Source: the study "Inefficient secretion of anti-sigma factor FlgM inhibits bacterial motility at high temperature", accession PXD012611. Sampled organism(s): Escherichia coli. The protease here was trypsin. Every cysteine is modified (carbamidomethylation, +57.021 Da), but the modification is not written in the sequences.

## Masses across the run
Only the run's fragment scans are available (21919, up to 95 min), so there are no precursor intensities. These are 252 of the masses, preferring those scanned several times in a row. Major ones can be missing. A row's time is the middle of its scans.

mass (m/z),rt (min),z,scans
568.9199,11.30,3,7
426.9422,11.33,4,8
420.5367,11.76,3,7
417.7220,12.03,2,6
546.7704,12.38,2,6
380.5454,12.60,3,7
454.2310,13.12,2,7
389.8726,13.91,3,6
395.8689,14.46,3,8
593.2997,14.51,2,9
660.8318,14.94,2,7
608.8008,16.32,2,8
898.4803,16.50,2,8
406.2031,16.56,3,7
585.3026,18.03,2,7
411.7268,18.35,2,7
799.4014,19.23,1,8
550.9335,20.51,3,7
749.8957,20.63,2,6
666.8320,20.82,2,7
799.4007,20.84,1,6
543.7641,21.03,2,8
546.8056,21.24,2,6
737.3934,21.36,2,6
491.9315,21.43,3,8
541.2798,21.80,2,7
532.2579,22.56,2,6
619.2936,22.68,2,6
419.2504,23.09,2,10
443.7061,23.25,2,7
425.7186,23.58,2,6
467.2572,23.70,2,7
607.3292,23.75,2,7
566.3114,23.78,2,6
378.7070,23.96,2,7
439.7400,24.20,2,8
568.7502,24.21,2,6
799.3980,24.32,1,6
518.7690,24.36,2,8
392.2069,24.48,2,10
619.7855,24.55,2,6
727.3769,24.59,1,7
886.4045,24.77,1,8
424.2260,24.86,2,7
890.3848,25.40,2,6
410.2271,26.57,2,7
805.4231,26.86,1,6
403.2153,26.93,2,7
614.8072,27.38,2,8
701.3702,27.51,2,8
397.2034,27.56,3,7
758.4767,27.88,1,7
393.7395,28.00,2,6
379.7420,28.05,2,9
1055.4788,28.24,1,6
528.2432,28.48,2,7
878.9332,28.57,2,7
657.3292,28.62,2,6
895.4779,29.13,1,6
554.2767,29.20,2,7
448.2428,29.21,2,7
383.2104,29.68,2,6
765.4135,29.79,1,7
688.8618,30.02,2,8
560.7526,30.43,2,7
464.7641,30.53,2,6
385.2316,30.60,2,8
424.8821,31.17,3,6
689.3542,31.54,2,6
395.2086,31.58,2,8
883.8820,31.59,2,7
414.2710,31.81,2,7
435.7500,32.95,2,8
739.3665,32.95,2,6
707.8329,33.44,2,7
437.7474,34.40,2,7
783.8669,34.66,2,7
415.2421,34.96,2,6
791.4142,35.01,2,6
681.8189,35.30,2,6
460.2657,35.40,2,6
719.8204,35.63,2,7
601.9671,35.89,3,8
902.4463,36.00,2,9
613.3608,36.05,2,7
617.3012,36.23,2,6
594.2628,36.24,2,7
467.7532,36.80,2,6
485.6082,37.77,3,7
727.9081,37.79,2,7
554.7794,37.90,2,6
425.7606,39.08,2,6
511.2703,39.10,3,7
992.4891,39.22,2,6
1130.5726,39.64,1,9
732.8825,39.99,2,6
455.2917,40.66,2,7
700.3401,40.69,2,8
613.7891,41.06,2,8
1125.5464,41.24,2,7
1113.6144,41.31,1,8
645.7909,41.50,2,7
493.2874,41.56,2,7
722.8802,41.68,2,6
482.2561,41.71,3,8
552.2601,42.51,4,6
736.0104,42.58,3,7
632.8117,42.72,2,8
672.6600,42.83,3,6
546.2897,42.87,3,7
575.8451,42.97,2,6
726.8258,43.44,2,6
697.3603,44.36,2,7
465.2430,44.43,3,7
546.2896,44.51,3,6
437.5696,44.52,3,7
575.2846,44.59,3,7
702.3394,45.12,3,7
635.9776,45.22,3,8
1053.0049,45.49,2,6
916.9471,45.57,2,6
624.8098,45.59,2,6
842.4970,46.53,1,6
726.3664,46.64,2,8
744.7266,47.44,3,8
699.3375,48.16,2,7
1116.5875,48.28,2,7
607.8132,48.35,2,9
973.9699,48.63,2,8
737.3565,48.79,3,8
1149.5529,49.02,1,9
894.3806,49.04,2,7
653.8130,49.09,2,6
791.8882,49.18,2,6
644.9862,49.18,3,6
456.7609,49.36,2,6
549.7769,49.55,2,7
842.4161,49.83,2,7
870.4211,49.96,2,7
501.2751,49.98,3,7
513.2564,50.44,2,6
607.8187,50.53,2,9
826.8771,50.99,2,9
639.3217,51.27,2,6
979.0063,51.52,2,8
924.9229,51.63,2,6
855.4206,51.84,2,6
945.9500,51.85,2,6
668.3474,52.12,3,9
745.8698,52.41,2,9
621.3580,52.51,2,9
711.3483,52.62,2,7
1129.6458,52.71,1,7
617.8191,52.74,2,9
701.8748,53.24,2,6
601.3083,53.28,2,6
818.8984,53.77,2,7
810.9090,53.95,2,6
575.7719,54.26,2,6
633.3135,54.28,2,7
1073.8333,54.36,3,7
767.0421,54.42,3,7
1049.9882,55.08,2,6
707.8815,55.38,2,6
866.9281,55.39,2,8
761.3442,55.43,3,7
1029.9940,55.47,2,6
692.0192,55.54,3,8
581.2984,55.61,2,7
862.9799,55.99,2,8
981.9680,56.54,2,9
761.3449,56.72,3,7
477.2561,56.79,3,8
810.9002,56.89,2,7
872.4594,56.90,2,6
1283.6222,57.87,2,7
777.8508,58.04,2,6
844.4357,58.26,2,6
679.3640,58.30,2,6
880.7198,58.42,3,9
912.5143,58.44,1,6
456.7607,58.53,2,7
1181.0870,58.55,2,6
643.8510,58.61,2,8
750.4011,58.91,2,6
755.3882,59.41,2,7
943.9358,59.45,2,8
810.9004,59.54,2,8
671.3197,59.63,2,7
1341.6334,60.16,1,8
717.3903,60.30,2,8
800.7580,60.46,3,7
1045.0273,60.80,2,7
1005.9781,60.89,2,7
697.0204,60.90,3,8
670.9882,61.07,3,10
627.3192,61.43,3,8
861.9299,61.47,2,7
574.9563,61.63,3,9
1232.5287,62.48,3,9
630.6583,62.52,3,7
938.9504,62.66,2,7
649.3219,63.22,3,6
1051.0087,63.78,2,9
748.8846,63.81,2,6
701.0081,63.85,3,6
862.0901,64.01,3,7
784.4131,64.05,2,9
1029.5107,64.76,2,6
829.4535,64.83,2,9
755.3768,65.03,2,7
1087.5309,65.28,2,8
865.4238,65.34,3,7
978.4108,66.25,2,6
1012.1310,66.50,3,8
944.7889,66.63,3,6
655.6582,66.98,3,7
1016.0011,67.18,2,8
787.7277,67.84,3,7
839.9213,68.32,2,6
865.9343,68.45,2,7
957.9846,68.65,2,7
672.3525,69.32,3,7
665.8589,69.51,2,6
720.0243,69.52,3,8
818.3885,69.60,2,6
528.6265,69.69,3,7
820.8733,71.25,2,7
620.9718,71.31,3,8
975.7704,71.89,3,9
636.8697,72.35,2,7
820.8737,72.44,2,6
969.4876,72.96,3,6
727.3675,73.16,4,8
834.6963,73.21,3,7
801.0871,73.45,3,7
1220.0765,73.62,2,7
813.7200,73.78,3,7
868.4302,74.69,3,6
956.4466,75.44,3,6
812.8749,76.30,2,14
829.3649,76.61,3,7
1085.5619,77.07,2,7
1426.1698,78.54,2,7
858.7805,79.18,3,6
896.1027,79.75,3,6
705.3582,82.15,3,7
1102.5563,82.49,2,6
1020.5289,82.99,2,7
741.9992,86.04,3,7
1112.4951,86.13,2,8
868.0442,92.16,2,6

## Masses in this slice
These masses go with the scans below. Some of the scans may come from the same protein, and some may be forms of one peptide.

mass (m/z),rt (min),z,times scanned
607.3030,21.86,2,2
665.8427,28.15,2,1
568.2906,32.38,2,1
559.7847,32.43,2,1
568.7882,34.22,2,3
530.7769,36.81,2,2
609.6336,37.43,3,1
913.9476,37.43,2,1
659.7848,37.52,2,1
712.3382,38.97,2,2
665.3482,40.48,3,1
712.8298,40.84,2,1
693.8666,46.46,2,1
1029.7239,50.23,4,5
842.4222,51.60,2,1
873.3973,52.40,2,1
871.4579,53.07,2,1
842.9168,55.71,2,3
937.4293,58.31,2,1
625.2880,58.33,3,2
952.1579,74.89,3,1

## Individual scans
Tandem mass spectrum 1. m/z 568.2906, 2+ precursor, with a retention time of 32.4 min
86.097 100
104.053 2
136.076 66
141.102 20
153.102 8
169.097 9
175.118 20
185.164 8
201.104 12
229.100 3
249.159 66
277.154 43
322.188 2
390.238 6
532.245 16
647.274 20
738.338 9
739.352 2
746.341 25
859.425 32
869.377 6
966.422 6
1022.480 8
Fragment assignments:
| m/z | ion |
|---|---|
| 86.097 | Imm-L/I |
| 136.076 | Imm-Y |
| 175.118 | y1 |
| 249.159 | a2 |
| 277.154 | b2 |
| 390.238 | b3 |
| 532.245 | y4 |
| 647.274 | y5 |
| 746.341 | y6 |
| 859.425 | y7 |
| 1022.480 | y8 |
Proposed sequence: IYLVDQNDR
Estimated confidence: 99%

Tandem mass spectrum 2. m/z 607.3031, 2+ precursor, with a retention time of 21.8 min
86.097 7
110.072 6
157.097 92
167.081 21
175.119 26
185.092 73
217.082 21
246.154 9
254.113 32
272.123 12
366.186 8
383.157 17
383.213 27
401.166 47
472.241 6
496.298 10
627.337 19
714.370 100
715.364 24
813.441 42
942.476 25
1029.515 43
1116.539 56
Fragment assignments:
| m/z | ion |
|---|---|
| 86.097 | Imm-L/I |
| 110.072 | Imm-H |
| 157.097 | a2 |
| 167.081 | b2-H2O |
| 175.119 | y1 |
| 185.092 | b2 |
| 217.082 | internal-SE |
| 246.154 | y2 |
| 254.113 | b3-H2O |
| 272.123 | b3 |
| 366.186 | y3-NH3 |
| 383.157 | b4-H2O |
| 383.213 | y3 |
| 401.166 | b4 |
| 496.298 | y4 |
| 627.337 | y5 |
| 714.370 | y6 |
| 813.441 | y7 |
| 942.476 | y8 |
| 1029.515 | y9 |
| 1116.539 | y10 |
Proposed sequence: PSSEVSMIHAR
Estimated confidence: 99%

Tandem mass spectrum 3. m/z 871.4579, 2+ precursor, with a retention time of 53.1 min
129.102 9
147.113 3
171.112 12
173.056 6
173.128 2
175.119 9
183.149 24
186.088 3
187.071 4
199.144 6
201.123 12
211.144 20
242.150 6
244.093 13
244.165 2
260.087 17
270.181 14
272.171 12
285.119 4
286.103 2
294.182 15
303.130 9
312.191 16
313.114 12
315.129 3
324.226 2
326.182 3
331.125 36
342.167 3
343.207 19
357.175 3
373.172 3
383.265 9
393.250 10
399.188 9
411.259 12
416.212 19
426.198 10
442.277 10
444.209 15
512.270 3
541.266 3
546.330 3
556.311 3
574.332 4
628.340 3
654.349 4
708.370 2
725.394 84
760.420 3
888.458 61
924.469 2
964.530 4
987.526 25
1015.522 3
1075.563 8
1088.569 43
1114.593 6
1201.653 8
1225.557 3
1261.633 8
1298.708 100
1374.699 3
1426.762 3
Fragment assignments:
| m/z | ion |
|---|---|
| 173.056 | internal-DG |
| 173.128 | a2 |
| 175.119 | y1 |
| 183.149 | internal-PL-CO |
| 187.071 | internal-GE |
| 201.123 | b2 |
| 211.144 | internal-PL |
| 244.093 | internal-DGA |
| 260.087 | internal-SDG |
| 294.182 | internal-PLT-H2O |
| 312.191 | internal-PLT |
| 326.182 | y3-NH3 |
| 331.125 | internal-SDGA |
| 343.207 | y3 |
| 373.172 | b4 |
| 411.259 | internal-PLTV |
| 416.212 | a5 |
| 426.198 | b5-H2O |
| 442.277 | y4 |
| 444.209 | b5 |
| 541.266 | b6 |
| 628.340 | y6 |
| 654.349 | b7 |
| 708.370 | y7-NH3 |
| 725.394 | y7 |
| 888.458 | y8 |
| 987.526 | y9 |
| 1088.569 | y10 |
| 1201.653 | y11 |
| 1298.708 | y12 |
| 1426.762 | y14 |
Proposed sequence: LSDGAPLTVYPGEVPAR
Estimated confidence: 99%

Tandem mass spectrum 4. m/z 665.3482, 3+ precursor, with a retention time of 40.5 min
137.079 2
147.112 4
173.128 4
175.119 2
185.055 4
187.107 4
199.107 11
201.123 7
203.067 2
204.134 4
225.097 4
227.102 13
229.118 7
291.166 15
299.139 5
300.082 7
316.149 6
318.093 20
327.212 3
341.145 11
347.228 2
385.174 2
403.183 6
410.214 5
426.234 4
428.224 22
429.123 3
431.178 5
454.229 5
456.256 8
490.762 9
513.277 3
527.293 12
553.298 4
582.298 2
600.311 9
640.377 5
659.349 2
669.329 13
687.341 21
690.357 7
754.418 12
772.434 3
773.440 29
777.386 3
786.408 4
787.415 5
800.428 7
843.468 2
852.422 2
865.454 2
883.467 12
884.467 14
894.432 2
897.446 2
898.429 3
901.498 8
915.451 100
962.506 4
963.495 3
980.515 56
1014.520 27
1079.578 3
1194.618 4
Fragment assignments:
| m/z | ion |
|---|---|
| 137.079 | y3-H2O 2+ |
| 147.112 | y1 |
| 173.128 | internal-SL-CO |
| 187.107 | y2-NH3 |
| 199.107 | internal-PE-CO |
| 201.123 | internal-SL |
| 204.134 | y2 |
| 225.097 | internal-HS |
| 227.102 | internal-PE |
| 229.118 | internal-LD |
| 291.166 | y3 |
| 316.149 | internal-SLD |
| 327.212 | b3 |
| 341.145 | internal-PEN |
| 403.183 | internal-SSLD |
| 410.214 | y4-H2O |
| 428.224 | y4 |
| 454.229 | internal-PENI |
| 456.256 | b4 |
| 490.762 | y9 2+ |
| 513.277 | b5 |
| 527.293 | y5 |
| 553.298 | internal-PENIV |
| 582.298 | b6-H2O |
| 600.311 | b6 |
| 640.377 | y6 |
| 659.349 | parent-H2O 3+ |
| 669.329 | b7-H2O |
| 687.341 | b7 |
| 690.357 | internal-PENIVH |
| 754.418 | y7 |
| 772.434 | a8 |
| 800.428 | b8 |
| 865.454 | y8-H2O |
| 883.467 | y8 |
| 897.446 | b9-H2O |
| 898.429 | b9-NH3 |
| 915.451 | b9 |
| 962.506 | y9-H2O |
| 963.495 | y9-NH3 |
| 980.515 | y9 |
| 1014.520 | b10 |
| 1079.578 | y10 |
| 1194.618 | y11 |
Proposed sequence: RGIEGSSLDVPENIVHSGK
Estimated confidence: 99%

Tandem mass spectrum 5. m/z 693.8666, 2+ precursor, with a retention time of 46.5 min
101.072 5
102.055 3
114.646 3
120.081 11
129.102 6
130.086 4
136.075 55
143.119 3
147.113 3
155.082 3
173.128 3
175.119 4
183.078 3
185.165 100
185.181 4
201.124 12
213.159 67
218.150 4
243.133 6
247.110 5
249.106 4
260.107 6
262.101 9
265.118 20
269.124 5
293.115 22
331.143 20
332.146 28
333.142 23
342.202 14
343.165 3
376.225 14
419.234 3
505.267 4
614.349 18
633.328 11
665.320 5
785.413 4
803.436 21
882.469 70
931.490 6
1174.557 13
Fragment assignments:
| m/z | ion |
|---|---|
| 102.055 | Imm-E |
| 129.102 | y1-H2O |
| 130.086 | y1-NH3 |
| 136.075 | Imm-Y |
| 147.113 | y1 |
| 155.082 | internal-PG |
| 185.165 | a2 |
| 201.124 | y2-NH3 |
| 213.159 | b2 |
| 218.150 | y2 |
| 265.118 | internal-YE-CO |
| 269.124 | internal-PGN |
| 293.115 | internal-YE |
| 376.225 | b3 |
| 505.267 | b4 |
| 614.349 | y6 |
| 785.413 | y8 |
| 882.469 | y9 |
Proposed sequence: LVYEPGNPLADAK
Estimated confidence: 99%
Further peaks fit a co-eluting peptide: VIELQGIAGTSAAR (2+), giving y1 175.119, b3 342.202, y7 633.328, y9 803.436, y10 931.490

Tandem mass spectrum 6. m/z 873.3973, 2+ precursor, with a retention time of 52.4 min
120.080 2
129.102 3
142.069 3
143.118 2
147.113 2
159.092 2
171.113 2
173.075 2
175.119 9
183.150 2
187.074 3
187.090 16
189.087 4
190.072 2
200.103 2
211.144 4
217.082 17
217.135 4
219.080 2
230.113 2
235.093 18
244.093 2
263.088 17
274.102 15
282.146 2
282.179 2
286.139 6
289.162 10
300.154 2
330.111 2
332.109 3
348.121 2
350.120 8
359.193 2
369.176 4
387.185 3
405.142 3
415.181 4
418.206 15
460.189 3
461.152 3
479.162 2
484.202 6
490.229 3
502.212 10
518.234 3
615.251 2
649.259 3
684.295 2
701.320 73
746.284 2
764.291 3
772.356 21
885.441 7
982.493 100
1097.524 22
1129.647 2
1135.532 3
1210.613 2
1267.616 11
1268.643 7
Fragment assignments:
| m/z | ion |
|---|---|
| 143.118 | internal-GL-CO |
| 171.113 | internal-GL |
| 175.119 | y1 |
| 183.150 | internal-PL-CO |
| 189.087 | internal-SE-CO |
| 211.144 | internal-PL |
| 217.082 | internal-SE |
| 219.080 | internal-MS |
| 235.093 | a2 |
| 244.093 | internal-EN |
| 263.088 | b2 |
| 274.102 | internal-SEG |
| 282.146 | internal-EGL-H2O |
| 282.179 | internal-PLA |
| 286.139 | internal-GLD |
| 289.162 | y2 |
| 300.154 | internal-EGL |
| 330.111 | internal-MSE-H2O |
| 332.109 | b3-H2O |
| 348.121 | internal-MSE |
| 350.120 | b3 |
| 387.185 | internal-SEGL |
| 405.142 | internal-MSEG |
| 415.181 | internal-EGLD |
| 418.206 | y3 |
| 461.152 | b4-H2O |
| 479.162 | b4 |
| 684.295 | y6-NH3 |
| 701.320 | y6 |
| 746.284 | b7-H2O |
| 764.291 | b7 |
| 772.356 | y7 |
| 885.441 | y8 |
| 982.493 | y9 |
| 1097.524 | y10 |
| 1210.613 | y11 |
| 1267.616 | y12 |
Proposed sequence: MMSEGLDPLAPADENR
Estimated confidence: 99%

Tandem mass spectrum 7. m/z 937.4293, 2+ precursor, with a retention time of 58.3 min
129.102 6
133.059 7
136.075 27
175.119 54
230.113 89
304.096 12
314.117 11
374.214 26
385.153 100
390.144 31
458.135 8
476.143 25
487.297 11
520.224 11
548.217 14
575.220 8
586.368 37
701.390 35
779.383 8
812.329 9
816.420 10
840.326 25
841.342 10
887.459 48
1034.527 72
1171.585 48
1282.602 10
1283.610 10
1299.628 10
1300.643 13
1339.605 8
Fragment assignments:
| m/z | ion |
|---|---|
| 175.119 | y1 |
| 304.096 | b3 |
| 374.214 | y3 |
| 458.135 | b5-H2O |
| 476.143 | b5 |
| 487.297 | y4 |
| 575.220 | b6 |
| 586.368 | y5 |
| 701.390 | y6 |
| 812.329 | a8 |
| 816.420 | y7 |
| 840.326 | b8 |
| 887.459 | y8 |
| 1034.527 | y9 |
| 1171.585 | y10 |
| 1282.602 | y11-NH3 |
| 1283.610 | y11-NH3 13C |
| 1299.628 | y11 |
Proposed sequence: GDMGDVQHFADDVIAQR
Estimated confidence: 99%

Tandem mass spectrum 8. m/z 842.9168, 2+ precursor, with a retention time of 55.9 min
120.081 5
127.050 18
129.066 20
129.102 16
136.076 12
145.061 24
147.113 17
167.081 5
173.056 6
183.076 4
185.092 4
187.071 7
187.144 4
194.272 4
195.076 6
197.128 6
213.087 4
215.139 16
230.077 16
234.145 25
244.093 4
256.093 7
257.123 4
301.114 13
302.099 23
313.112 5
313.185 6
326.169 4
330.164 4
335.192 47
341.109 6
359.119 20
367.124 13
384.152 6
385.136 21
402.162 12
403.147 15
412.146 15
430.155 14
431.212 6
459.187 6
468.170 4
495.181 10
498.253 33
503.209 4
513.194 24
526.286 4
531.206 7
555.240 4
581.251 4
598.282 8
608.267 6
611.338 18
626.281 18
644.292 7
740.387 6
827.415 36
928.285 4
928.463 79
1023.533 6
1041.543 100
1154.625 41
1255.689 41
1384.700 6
Fragment assignments:
| m/z | ion |
|---|---|
| 129.066 | b2 |
| 129.102 | y1-H2O |
| 136.076 | Imm-Y |
| 145.061 | internal-GN[+0.9840]-CO |
| 147.113 | y1 |
| 173.056 | internal-GN[+0.9840] |
| 187.071 | internal-GE |
| 187.144 | internal-TI-CO |
| 197.128 | internal-TI-H2O |
| 215.139 | internal-TI |
| 230.077 | internal-GN[+0.9840]G |
| 234.145 | y2 |
| 244.093 | b3 |
| 301.114 | b4 |
| 302.099 | internal-N[+0.9840]GE |
| 330.164 | internal-SEL |
| 335.192 | y3 |
| 359.119 | internal-GN[+0.9840]GE |
| 402.162 | a5 |
| 403.147 | internal-N[+0.9840]GET |
| 412.146 | b5-H2O |
| 430.155 | b5 |
| 431.212 | internal-LTSE |
| 498.253 | y4 |
| 503.209 | a6 |
| 513.194 | b6-H2O |
| 531.206 | b6 |
| 611.338 | y5 |
| 626.281 | b7-H2O |
| 644.292 | b7 |
| 740.387 | y6 |
| 827.415 | y7 |
| 928.463 | y8 |
| 1023.533 | y9-H2O |
| 1041.543 | y9 |
| 1154.625 | y10 |
| 1255.689 | y11 |
| 1384.700 | y12 |
Proposed sequence: AGN[+0.9840]GETILTSELYTSK
Estimated confidence: 98%

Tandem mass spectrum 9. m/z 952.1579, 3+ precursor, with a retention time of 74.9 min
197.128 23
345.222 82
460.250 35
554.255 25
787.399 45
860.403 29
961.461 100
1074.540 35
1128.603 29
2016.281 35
Fragment assignments:
| m/z | ion |
|---|---|
| 197.128 | internal-PV |
| 345.222 | y3 |
| 460.250 | y4 |
| 554.255 | internal-PVNQD |
| 787.399 | b7 |
| 860.403 | y8 |
| 961.461 | y9 |
| 1074.540 | y10 |
| 1128.603 | b10 |
Proposed sequence: MKDDAIIILDPVNQDVITDGLN[+0.9840]N[+0.9840]GIR
Estimated confidence: 90%

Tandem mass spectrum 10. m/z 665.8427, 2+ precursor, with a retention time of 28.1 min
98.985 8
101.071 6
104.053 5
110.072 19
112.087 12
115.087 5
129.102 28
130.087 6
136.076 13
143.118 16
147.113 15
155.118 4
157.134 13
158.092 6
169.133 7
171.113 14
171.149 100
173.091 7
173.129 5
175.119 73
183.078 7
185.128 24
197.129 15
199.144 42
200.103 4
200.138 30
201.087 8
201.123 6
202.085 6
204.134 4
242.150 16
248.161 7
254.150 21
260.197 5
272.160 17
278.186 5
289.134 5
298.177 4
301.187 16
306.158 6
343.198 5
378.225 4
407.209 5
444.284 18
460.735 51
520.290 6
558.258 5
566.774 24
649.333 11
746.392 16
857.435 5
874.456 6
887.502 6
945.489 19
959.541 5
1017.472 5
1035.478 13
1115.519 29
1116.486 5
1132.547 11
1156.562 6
Fragment assignments:
| m/z | ion |
|---|---|
| 104.053 | Imm-M |
| 112.087 | Imm-R-NH3 |
| 158.092 | y1-NH3 |
| 169.133 | internal-VP-CO |
| 171.149 | a2 |
| 175.119 | y1 |
| 197.129 | internal-VP |
| 199.144 | b2 |
| 278.186 | b3-H2O |
| 289.134 | y2-NH3 |
| 306.158 | y2 |
| 407.209 | y3 |
| 460.735 | y7 2+ |
| 520.290 | y4 |
| 558.258 | y9-NH3 2+ |
| 566.774 | y9 2+ |
| 649.333 | y5 |
| 1017.472 | y8-H2O |
| 1035.478 | y8 |
| 1115.519 | y9-NH3 |
| 1132.547 | y9 |
| 1156.562 | b10 |
Proposed sequence: VVPN[+0.9840]DREITMR
Estimated confidence: 98%

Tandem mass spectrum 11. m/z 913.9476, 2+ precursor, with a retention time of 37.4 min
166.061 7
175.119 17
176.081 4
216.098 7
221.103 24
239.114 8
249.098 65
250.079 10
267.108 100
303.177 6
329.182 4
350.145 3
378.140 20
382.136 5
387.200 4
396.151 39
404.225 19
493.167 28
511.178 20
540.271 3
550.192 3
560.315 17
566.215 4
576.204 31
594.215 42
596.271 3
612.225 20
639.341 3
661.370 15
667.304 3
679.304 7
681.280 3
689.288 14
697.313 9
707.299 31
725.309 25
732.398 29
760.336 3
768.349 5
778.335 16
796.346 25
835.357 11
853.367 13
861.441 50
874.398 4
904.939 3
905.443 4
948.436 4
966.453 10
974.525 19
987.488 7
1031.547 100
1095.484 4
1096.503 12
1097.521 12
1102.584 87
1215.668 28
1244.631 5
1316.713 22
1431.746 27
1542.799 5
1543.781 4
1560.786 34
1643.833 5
Fragment assignments:
| m/z | ion |
|---|---|
| 175.119 | y1 |
| 239.114 | a2 |
| 249.098 | b2-H2O |
| 267.108 | b2 |
| 303.177 | y2 |
| 329.182 | internal-VTQ |
| 378.140 | b3-H2O |
| 382.136 | internal-HED |
| 387.200 | y3-NH3 |
| 396.151 | b3 |
| 404.225 | y3 |
| 493.167 | b4-H2O |
| 511.178 | b4 |
| 560.315 | y5 |
| 594.215 | b5-H2O |
| 612.225 | b5 |
| 697.313 | a6 |
| 707.299 | b6-H2O |
| 725.309 | b6 |
| 732.398 | y7 |
| 768.349 | a7 |
| 778.335 | b7-H2O |
| 796.346 | b7 |
| 835.357 | b8-H2O |
| 853.367 | b8 |
| 861.441 | y8 |
| 904.939 | parent-H2O 2+ |
| 905.443 | parent-H2O 2+ 13C |
| 948.436 | b9-H2O |
| 966.453 | b9 |
| 974.525 | y9 |
| 1031.547 | y10 |
| 1102.584 | y11 |
| 1215.668 | y12 |
| 1316.713 | y13 |
| 1431.746 | y14 |
| 1560.786 | y15 |
Proposed sequence: EHEDTLAGIEATGVTQR
Estimated confidence: 99%

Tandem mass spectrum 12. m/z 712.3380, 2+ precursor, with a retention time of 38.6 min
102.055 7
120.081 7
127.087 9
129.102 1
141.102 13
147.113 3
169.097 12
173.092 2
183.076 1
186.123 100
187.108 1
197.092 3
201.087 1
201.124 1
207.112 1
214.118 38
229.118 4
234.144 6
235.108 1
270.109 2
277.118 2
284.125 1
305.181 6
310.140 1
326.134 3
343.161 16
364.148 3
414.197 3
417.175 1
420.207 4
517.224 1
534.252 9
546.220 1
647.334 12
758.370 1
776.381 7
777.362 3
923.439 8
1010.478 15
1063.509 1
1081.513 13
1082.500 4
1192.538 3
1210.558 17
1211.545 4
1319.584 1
Fragment assignments:
| m/z | ion |
|---|---|
| 102.055 | Imm-E |
| 120.081 | Imm-F |
| 129.102 | y1-H2O |
| 147.113 | y1 |
| 173.092 | internal-EA-CO |
| 183.076 | internal-EA-H2O |
| 186.123 | a2 |
| 197.092 | b2-NH3 |
| 201.087 | internal-EA |
| 201.124 | internal-VE-CO |
| 207.112 | internal-SF-CO |
| 214.118 | b2 |
| 229.118 | internal-VE |
| 234.144 | y2 |
| 235.108 | internal-SF |
| 277.118 | internal-FE |
| 305.181 | y3 |
| 326.134 | b3-NH3 |
| 343.161 | b3 |
| 364.148 | internal-SFE |
| 414.197 | b4 |
| 420.207 | y4 |
| 517.224 | y5-NH3 |
| 534.252 | y5 |
| 647.334 | y6 |
| 758.370 | y7-H2O |
| 776.381 | y7 |
| 923.439 | y8 |
| 1010.478 | y9 |
| 1063.509 | y10-H2O |
| 1081.513 | y10 |
| 1192.538 | y11-H2O |
| 1210.558 | y11 |
Proposed sequence: NVEASFELNDASK
Estimated confidence: 99%

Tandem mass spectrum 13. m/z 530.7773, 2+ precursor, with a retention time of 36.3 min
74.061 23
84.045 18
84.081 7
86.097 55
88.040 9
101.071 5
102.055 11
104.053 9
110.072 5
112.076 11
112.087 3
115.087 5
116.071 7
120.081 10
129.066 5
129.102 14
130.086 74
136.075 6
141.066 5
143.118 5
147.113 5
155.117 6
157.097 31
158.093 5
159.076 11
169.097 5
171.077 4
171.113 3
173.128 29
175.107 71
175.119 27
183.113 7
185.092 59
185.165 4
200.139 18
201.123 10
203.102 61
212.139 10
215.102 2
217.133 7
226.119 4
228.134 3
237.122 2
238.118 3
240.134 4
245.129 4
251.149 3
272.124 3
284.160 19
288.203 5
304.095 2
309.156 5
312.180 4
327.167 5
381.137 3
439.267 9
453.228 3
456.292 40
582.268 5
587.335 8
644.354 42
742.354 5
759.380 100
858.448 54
Fragment assignments: nothing assigned
Proposed sequence: no reliable match

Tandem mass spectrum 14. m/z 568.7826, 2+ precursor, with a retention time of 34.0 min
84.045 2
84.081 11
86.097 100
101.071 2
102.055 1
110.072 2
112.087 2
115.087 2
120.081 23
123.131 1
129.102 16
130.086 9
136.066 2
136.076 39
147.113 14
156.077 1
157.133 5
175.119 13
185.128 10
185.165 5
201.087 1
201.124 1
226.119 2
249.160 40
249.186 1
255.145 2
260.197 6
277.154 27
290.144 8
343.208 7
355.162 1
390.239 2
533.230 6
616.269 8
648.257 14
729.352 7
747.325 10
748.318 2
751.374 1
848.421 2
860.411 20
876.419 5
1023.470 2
Against scan 1, this peptide measures about 0.98 Da heavier. The peaks in common include scan 1's b2, b3 and y1. Shifted by that mass: that scan's y4 to 533.230, y5 to 648.257, y6 to 747.325, y7 to 860.411, y8 to 1023.470.
Fragment assignments:
| m/z | ion |
|---|---|
| 84.045 | Imm-Q-NH3 |
| 86.097 | Imm-L/I |
| 101.071 | Imm-Q |
| 112.087 | Imm-R-NH3 |
| 136.076 | Imm-Y |
| 175.119 | y1 |
| 249.160 | a2 |
| 277.154 | b2 |
| 290.144 | y2 |
| 390.239 | b3 |
| 533.230 | y4 |
| 648.257 | y5 |
| 747.325 | y6 |
| 860.411 | y7 |
| 1023.470 | y8 |
Proposed sequence: IYLVDQN[+0.9840]DR
Estimated confidence: 85%
Other candidates: IYLVDQ[+0.9840]NDR, probability 10%

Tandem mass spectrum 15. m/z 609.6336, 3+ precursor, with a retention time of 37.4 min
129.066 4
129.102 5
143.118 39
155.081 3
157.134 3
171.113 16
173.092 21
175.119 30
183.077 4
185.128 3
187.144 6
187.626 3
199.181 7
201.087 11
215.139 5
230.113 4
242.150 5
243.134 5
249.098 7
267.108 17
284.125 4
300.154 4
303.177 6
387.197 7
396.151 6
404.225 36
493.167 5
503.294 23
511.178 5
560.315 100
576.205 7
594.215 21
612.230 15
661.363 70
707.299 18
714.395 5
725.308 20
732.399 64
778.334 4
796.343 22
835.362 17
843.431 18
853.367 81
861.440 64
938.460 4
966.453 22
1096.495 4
The same neutral mass as scan 11, in a different charge state and at about the same time. The peaks in common include that scan's b8, b9, y1, y2, y3, y5, y7 and y8.
Fragment assignments:
| m/z | ion |
|---|---|
| 129.066 | internal-AG |
| 143.118 | internal-GI-CO |
| 155.081 | internal-AT-H2O |
| 157.134 | internal-LA-CO |
| 171.113 | internal-GI |
| 173.092 | internal-AT |
| 175.119 | y1 |
| 183.077 | internal-EA-H2O |
| 185.128 | internal-LA |
| 187.144 | internal-TL-CO |
| 201.087 | internal-EA |
| 215.139 | internal-TL |
| 230.113 | internal-TQ |
| 242.150 | internal-LAG |
| 243.134 | internal-IE |
| 249.098 | b2-H2O |
| 267.108 | b2 |
| 300.154 | internal-GIE |
| 303.177 | y2 |
| 387.197 | y3-NH3 |
| 396.151 | b3 |
| 404.225 | y3 |
| 493.167 | b4-H2O |
| 503.294 | y4 |
| 511.178 | b4 |
| 560.315 | y5 |
| 594.215 | b5-H2O |
| 612.230 | b5 |
| 661.363 | y6 |
| 707.299 | b6-H2O |
| 714.395 | y7-H2O |
| 725.308 | b6 |
| 732.399 | y7 |
| 778.334 | b7-H2O |
| 796.343 | b7 |
| 835.362 | b8-H2O |
| 843.431 | y8-H2O |
| 853.367 | b8 |
| 861.440 | y8 |
| 938.460 | a9 |
| 966.453 | b9 |
Proposed sequence: EHEDTLAGIEATGVTQR
Estimated confidence: 99%

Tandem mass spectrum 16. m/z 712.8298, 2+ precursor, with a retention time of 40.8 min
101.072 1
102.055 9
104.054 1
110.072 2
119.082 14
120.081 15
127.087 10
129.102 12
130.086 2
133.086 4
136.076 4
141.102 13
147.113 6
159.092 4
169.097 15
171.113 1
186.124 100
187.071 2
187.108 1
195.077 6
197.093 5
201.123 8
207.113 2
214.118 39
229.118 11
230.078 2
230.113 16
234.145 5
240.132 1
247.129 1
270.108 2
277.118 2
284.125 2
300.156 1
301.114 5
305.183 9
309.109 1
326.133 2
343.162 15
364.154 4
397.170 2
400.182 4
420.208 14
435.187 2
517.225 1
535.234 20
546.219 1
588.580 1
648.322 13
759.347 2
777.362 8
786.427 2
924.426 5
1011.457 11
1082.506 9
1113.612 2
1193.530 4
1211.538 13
Against scan 12, the neutral mass is about 0.98 Da heavier. The peaks in common include that scan's b2, b3, y1, y2, y3 and y4. Moved by the same mass: scan 12's y5 to 535.234, y6 to 648.322, y7 to 777.362, y8 to 924.426, y9 to 1011.457.
Fragment assignments:
| m/z | ion |
|---|---|
| 102.055 | Imm-E |
| 120.081 | Imm-F |
| 129.102 | y1-H2O |
| 130.086 | y1-NH3 |
| 147.113 | y1 |
| 186.124 | a2 |
| 187.071 | internal-DA |
| 197.093 | b2-NH3 |
| 201.123 | internal-VE-CO |
| 214.118 | b2 |
| 229.118 | internal-VE |
| 234.145 | y2 |
| 277.118 | internal-FE |
| 300.156 | internal-VEA |
| 305.183 | y3 |
| 326.133 | b3-NH3 |
| 343.162 | b3 |
| 397.170 | b4-NH3 |
| 420.208 | y4 |
| 435.187 | internal-EASF |
| 517.225 | y5-H2O |
| 535.234 | y5 |
| 648.322 | y6 |
| 759.347 | y7-H2O |
| 777.362 | y7 |
| 924.426 | y8 |
| 1011.457 | y9 |
| 1082.506 | y10 |
| 1193.530 | y11-H2O |
| 1211.538 | y11 |
Proposed sequence: NVEASFELN[+0.9840]DASK
Estimated confidence: 99%

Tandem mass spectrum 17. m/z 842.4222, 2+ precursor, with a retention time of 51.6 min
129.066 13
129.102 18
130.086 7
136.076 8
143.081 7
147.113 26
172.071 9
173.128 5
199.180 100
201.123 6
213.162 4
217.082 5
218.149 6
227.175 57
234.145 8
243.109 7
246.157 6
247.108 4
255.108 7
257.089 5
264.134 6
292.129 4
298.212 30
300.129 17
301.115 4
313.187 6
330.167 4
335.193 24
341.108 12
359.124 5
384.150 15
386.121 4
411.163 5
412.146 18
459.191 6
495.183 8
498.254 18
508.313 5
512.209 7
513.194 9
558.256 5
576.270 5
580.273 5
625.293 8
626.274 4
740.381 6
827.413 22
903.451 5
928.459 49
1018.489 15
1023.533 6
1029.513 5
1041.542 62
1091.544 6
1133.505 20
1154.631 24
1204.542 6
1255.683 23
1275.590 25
Compared with scan 8, the neutral mass is about 0.99 Da lighter. Recurring here: that scan's y3, y4, y6, y7, y8, y9, y10 and y11. Shifted by that mass: scan 8's b3 to 243.109, b4 to 300.129.
Fragment assignments:
| m/z | ion |
|---|---|
| 129.066 | b2 |
| 129.102 | y1-H2O |
| 130.086 | y1-NH3 |
| 136.076 | Imm-Y |
| 147.113 | y1 |
| 172.071 | internal-GN |
| 199.180 | internal-IL-CO |
| 217.082 | internal-SE |
| 227.175 | internal-IL |
| 234.145 | y2 |
| 243.109 | b3 |
| 300.129 | b4 |
| 301.115 | internal-NGE |
| 330.167 | internal-SEL |
| 335.193 | y3 |
| 411.163 | b5-H2O |
| 412.146 | b5-NH3 |
| 498.254 | y4 |
| 512.209 | b6-H2O |
| 513.194 | b6-NH3 |
| 625.293 | b7-H2O |
| 626.274 | b7-NH3 |
| 740.381 | y6 |
| 827.413 | y7 |
| 928.459 | y8 |
| 1023.533 | y9-H2O |
| 1041.542 | y9 |
| 1154.631 | y10 |
| 1255.683 | y11 |
Proposed sequence: AGNGETILTSELYTSK
Estimated confidence: 99%

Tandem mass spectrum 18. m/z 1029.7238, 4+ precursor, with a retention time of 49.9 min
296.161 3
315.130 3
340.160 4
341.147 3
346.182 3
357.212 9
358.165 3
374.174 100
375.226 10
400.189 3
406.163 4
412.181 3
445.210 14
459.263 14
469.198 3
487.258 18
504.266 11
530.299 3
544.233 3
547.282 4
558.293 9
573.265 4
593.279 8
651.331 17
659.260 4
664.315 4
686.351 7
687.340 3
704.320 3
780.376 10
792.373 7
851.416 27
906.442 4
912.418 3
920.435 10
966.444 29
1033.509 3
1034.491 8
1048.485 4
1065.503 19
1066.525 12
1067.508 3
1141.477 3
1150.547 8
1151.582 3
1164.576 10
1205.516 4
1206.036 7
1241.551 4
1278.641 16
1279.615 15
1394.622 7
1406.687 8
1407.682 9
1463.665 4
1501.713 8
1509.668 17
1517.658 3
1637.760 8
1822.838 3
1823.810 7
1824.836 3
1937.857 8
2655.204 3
Fragment assignments: nothing assigned
Proposed sequence: no reliable match

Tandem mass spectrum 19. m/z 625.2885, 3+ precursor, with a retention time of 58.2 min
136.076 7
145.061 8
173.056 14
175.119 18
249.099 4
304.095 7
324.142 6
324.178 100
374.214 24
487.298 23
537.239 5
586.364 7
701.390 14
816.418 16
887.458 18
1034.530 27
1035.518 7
Same neutral mass as scan 7, in a different charge state and at about the same time. Recurring here: scan 7's y1, y3, y4, y5, y6, y7, y8 and y9.
Fragment assignments:
| m/z | ion |
|---|---|
| 145.061 | a2 |
| 173.056 | b2 |
| 175.119 | y1 |
| 304.095 | b3 |
| 374.214 | y3 |
| 487.298 | y4 |
| 586.364 | y5 |
| 701.390 | y6 |
| 816.418 | y7 |
| 887.458 | y8 |
| 1034.530 | y9 |
Proposed sequence: GDMGDVQHFADDVIAQR
Estimated confidence: 99%

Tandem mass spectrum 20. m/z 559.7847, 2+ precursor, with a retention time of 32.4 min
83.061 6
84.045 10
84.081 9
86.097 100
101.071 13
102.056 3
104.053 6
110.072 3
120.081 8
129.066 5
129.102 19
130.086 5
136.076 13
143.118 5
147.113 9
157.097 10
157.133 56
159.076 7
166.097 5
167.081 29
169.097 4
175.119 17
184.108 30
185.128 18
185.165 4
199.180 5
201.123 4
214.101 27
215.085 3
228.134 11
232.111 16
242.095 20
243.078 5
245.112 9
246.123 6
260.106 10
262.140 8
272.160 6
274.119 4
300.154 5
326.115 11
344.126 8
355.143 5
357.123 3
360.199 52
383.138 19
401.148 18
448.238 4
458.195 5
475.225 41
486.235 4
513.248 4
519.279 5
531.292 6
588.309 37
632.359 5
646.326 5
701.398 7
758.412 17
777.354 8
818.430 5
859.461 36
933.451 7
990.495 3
Fragment assignments:
| m/z | ion |
|---|---|
| 84.045 | Imm-Q-NH3 |
| 86.097 | Imm-L/I |
| 101.071 | a1 |
| 104.053 | Imm-M |
| 159.076 | internal-TG |
| 175.119 | y1 |
| 232.111 | a2 |
| 242.095 | b2-H2O |
| 243.078 | b2-NH3 |
| 260.106 | b2 |
| 272.160 | internal-TGL |
| 344.126 | b3-NH3 |
| 360.199 | y3 |
| 401.148 | b4-NH3 |
| 458.195 | y4-NH3 |
| 475.225 | y4 |
| 513.248 | b5-H2O |
| 588.309 | y5 |
| 701.398 | y6 |
| 758.412 | y7 |
| 859.461 | y8 |
| 990.495 | y9 |
Proposed sequence: QMTGLLN[+0.9840]GQR
Estimated confidence: 99%

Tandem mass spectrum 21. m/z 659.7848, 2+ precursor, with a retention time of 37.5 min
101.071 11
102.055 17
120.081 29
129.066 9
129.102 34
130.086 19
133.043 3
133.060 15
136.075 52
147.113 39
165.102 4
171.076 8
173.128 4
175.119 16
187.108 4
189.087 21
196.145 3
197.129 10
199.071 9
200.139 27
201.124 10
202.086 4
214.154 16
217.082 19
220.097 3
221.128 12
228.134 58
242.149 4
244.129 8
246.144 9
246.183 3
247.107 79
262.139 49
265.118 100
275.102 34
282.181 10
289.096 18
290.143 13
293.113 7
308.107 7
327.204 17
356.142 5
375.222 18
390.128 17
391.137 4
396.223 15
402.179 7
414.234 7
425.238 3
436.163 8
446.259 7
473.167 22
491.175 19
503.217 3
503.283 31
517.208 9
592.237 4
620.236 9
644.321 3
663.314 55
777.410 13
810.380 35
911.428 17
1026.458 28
Fragment assignments:
| m/z | ion |
|---|---|
| 101.071 | internal-GA-CO |
| 102.055 | a1 |
| 120.081 | Imm-F |
| 129.066 | internal-GA |
| 129.102 | y1-H2O |
| 130.086 | y1-NH3 |
| 133.043 | Imm-C(cam) |
| 136.075 | Imm-Y |
| 147.113 | y1 |
| 189.087 | internal-DT-CO |
| 199.071 | internal-DT-H2O |
| 217.082 | internal-DT |
| 242.149 | internal-GAI |
| 244.129 | y2-H2O |
| 262.139 | y2 |
| 265.118 | a2 |
| 275.102 | b2-H2O |
| 289.096 | internal-CGA |
| 293.113 | b2 |
| 308.107 | internal-FC |
| 375.222 | y3 |
| 390.128 | b3-H2O |
| 402.179 | internal-CGAI |
| 436.163 | internal-FCGA |
| 446.259 | y4 |
| 491.175 | b4-H2O |
| 503.283 | y5 |
| 663.314 | y6 |
| 810.380 | y7 |
| 911.428 | y8 |
| 1026.458 | y9 |
Proposed sequence: EYDTFCGAIDK
Estimated confidence: 99%

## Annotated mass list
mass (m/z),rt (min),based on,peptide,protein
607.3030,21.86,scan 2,PSSEVSMIHAR,osmE
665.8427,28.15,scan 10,VVPN[+0.9840]DREITMR,asd
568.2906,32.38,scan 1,IYLVDQNDR,bamB
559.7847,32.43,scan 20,QMTGLLN[+0.9840]GQR,ycjX
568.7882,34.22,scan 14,IYLVDQN[+0.9840]DR (site uncertain),bamB
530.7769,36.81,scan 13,unknown,-
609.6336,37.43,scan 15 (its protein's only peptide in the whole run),EHEDTLAGIEATGVTQR,yciN (rests on one peptide)
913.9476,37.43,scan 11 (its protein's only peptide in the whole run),EHEDTLAGIEATGVTQR,yciN (rests on one peptide)
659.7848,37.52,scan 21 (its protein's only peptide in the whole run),EYDTFCGAIDK,mioC (rests on one peptide)
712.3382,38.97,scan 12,NVEASFELNDASK,yajQ
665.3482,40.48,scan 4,RGIEGSSLDVPENIVHSGK,yajQ
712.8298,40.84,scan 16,NVEASFELN[+0.9840]DASK,yajQ
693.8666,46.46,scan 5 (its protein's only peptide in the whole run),LVYEPGNPLADAK,flgC (rests on one peptide)
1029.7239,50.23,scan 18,unknown,-
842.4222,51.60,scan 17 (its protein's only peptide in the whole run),AGNGETILTSELYTSK,yegP (rests on one peptide)
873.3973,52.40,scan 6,MMSEGLDPLAPADENR,ycjX
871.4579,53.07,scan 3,LSDGAPLTVYPGEVPAR,ycjX
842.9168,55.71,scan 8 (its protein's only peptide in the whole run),AGN[+0.9840]GETILTSELYTSK,yegP (rests on one peptide)
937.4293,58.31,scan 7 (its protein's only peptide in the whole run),GDMGDVQHFADDVIAQR,nikR (rests on one peptide)
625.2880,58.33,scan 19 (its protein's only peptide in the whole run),GDMGDVQHFADDVIAQR,nikR (rests on one peptide)
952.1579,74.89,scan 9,MKDDAIIILDPVNQDVITDGLN[+0.9840]N[+0.9840]GIR,asd

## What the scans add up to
- Scans 3, 6 and 20: 3 peptides of Ras-like GTPase YcjX (ycjX, P76046). These scans cover residues 155-164, 173-188 and 403-419 of its 465 residues.
- Scans 4, 12 and 16: 2 peptides of Nucleotide-binding protein YajQ (yajQ, P0A8E9). These scans cover residues 34-46 and 72-90 of its 163 residues.
- Scans 9 and 10: 2 peptides of Aspartate-semialdehyde dehydrogenase (asd, P0A9R0). These scans cover residues 103-128 and 304-314 of its 367 residues.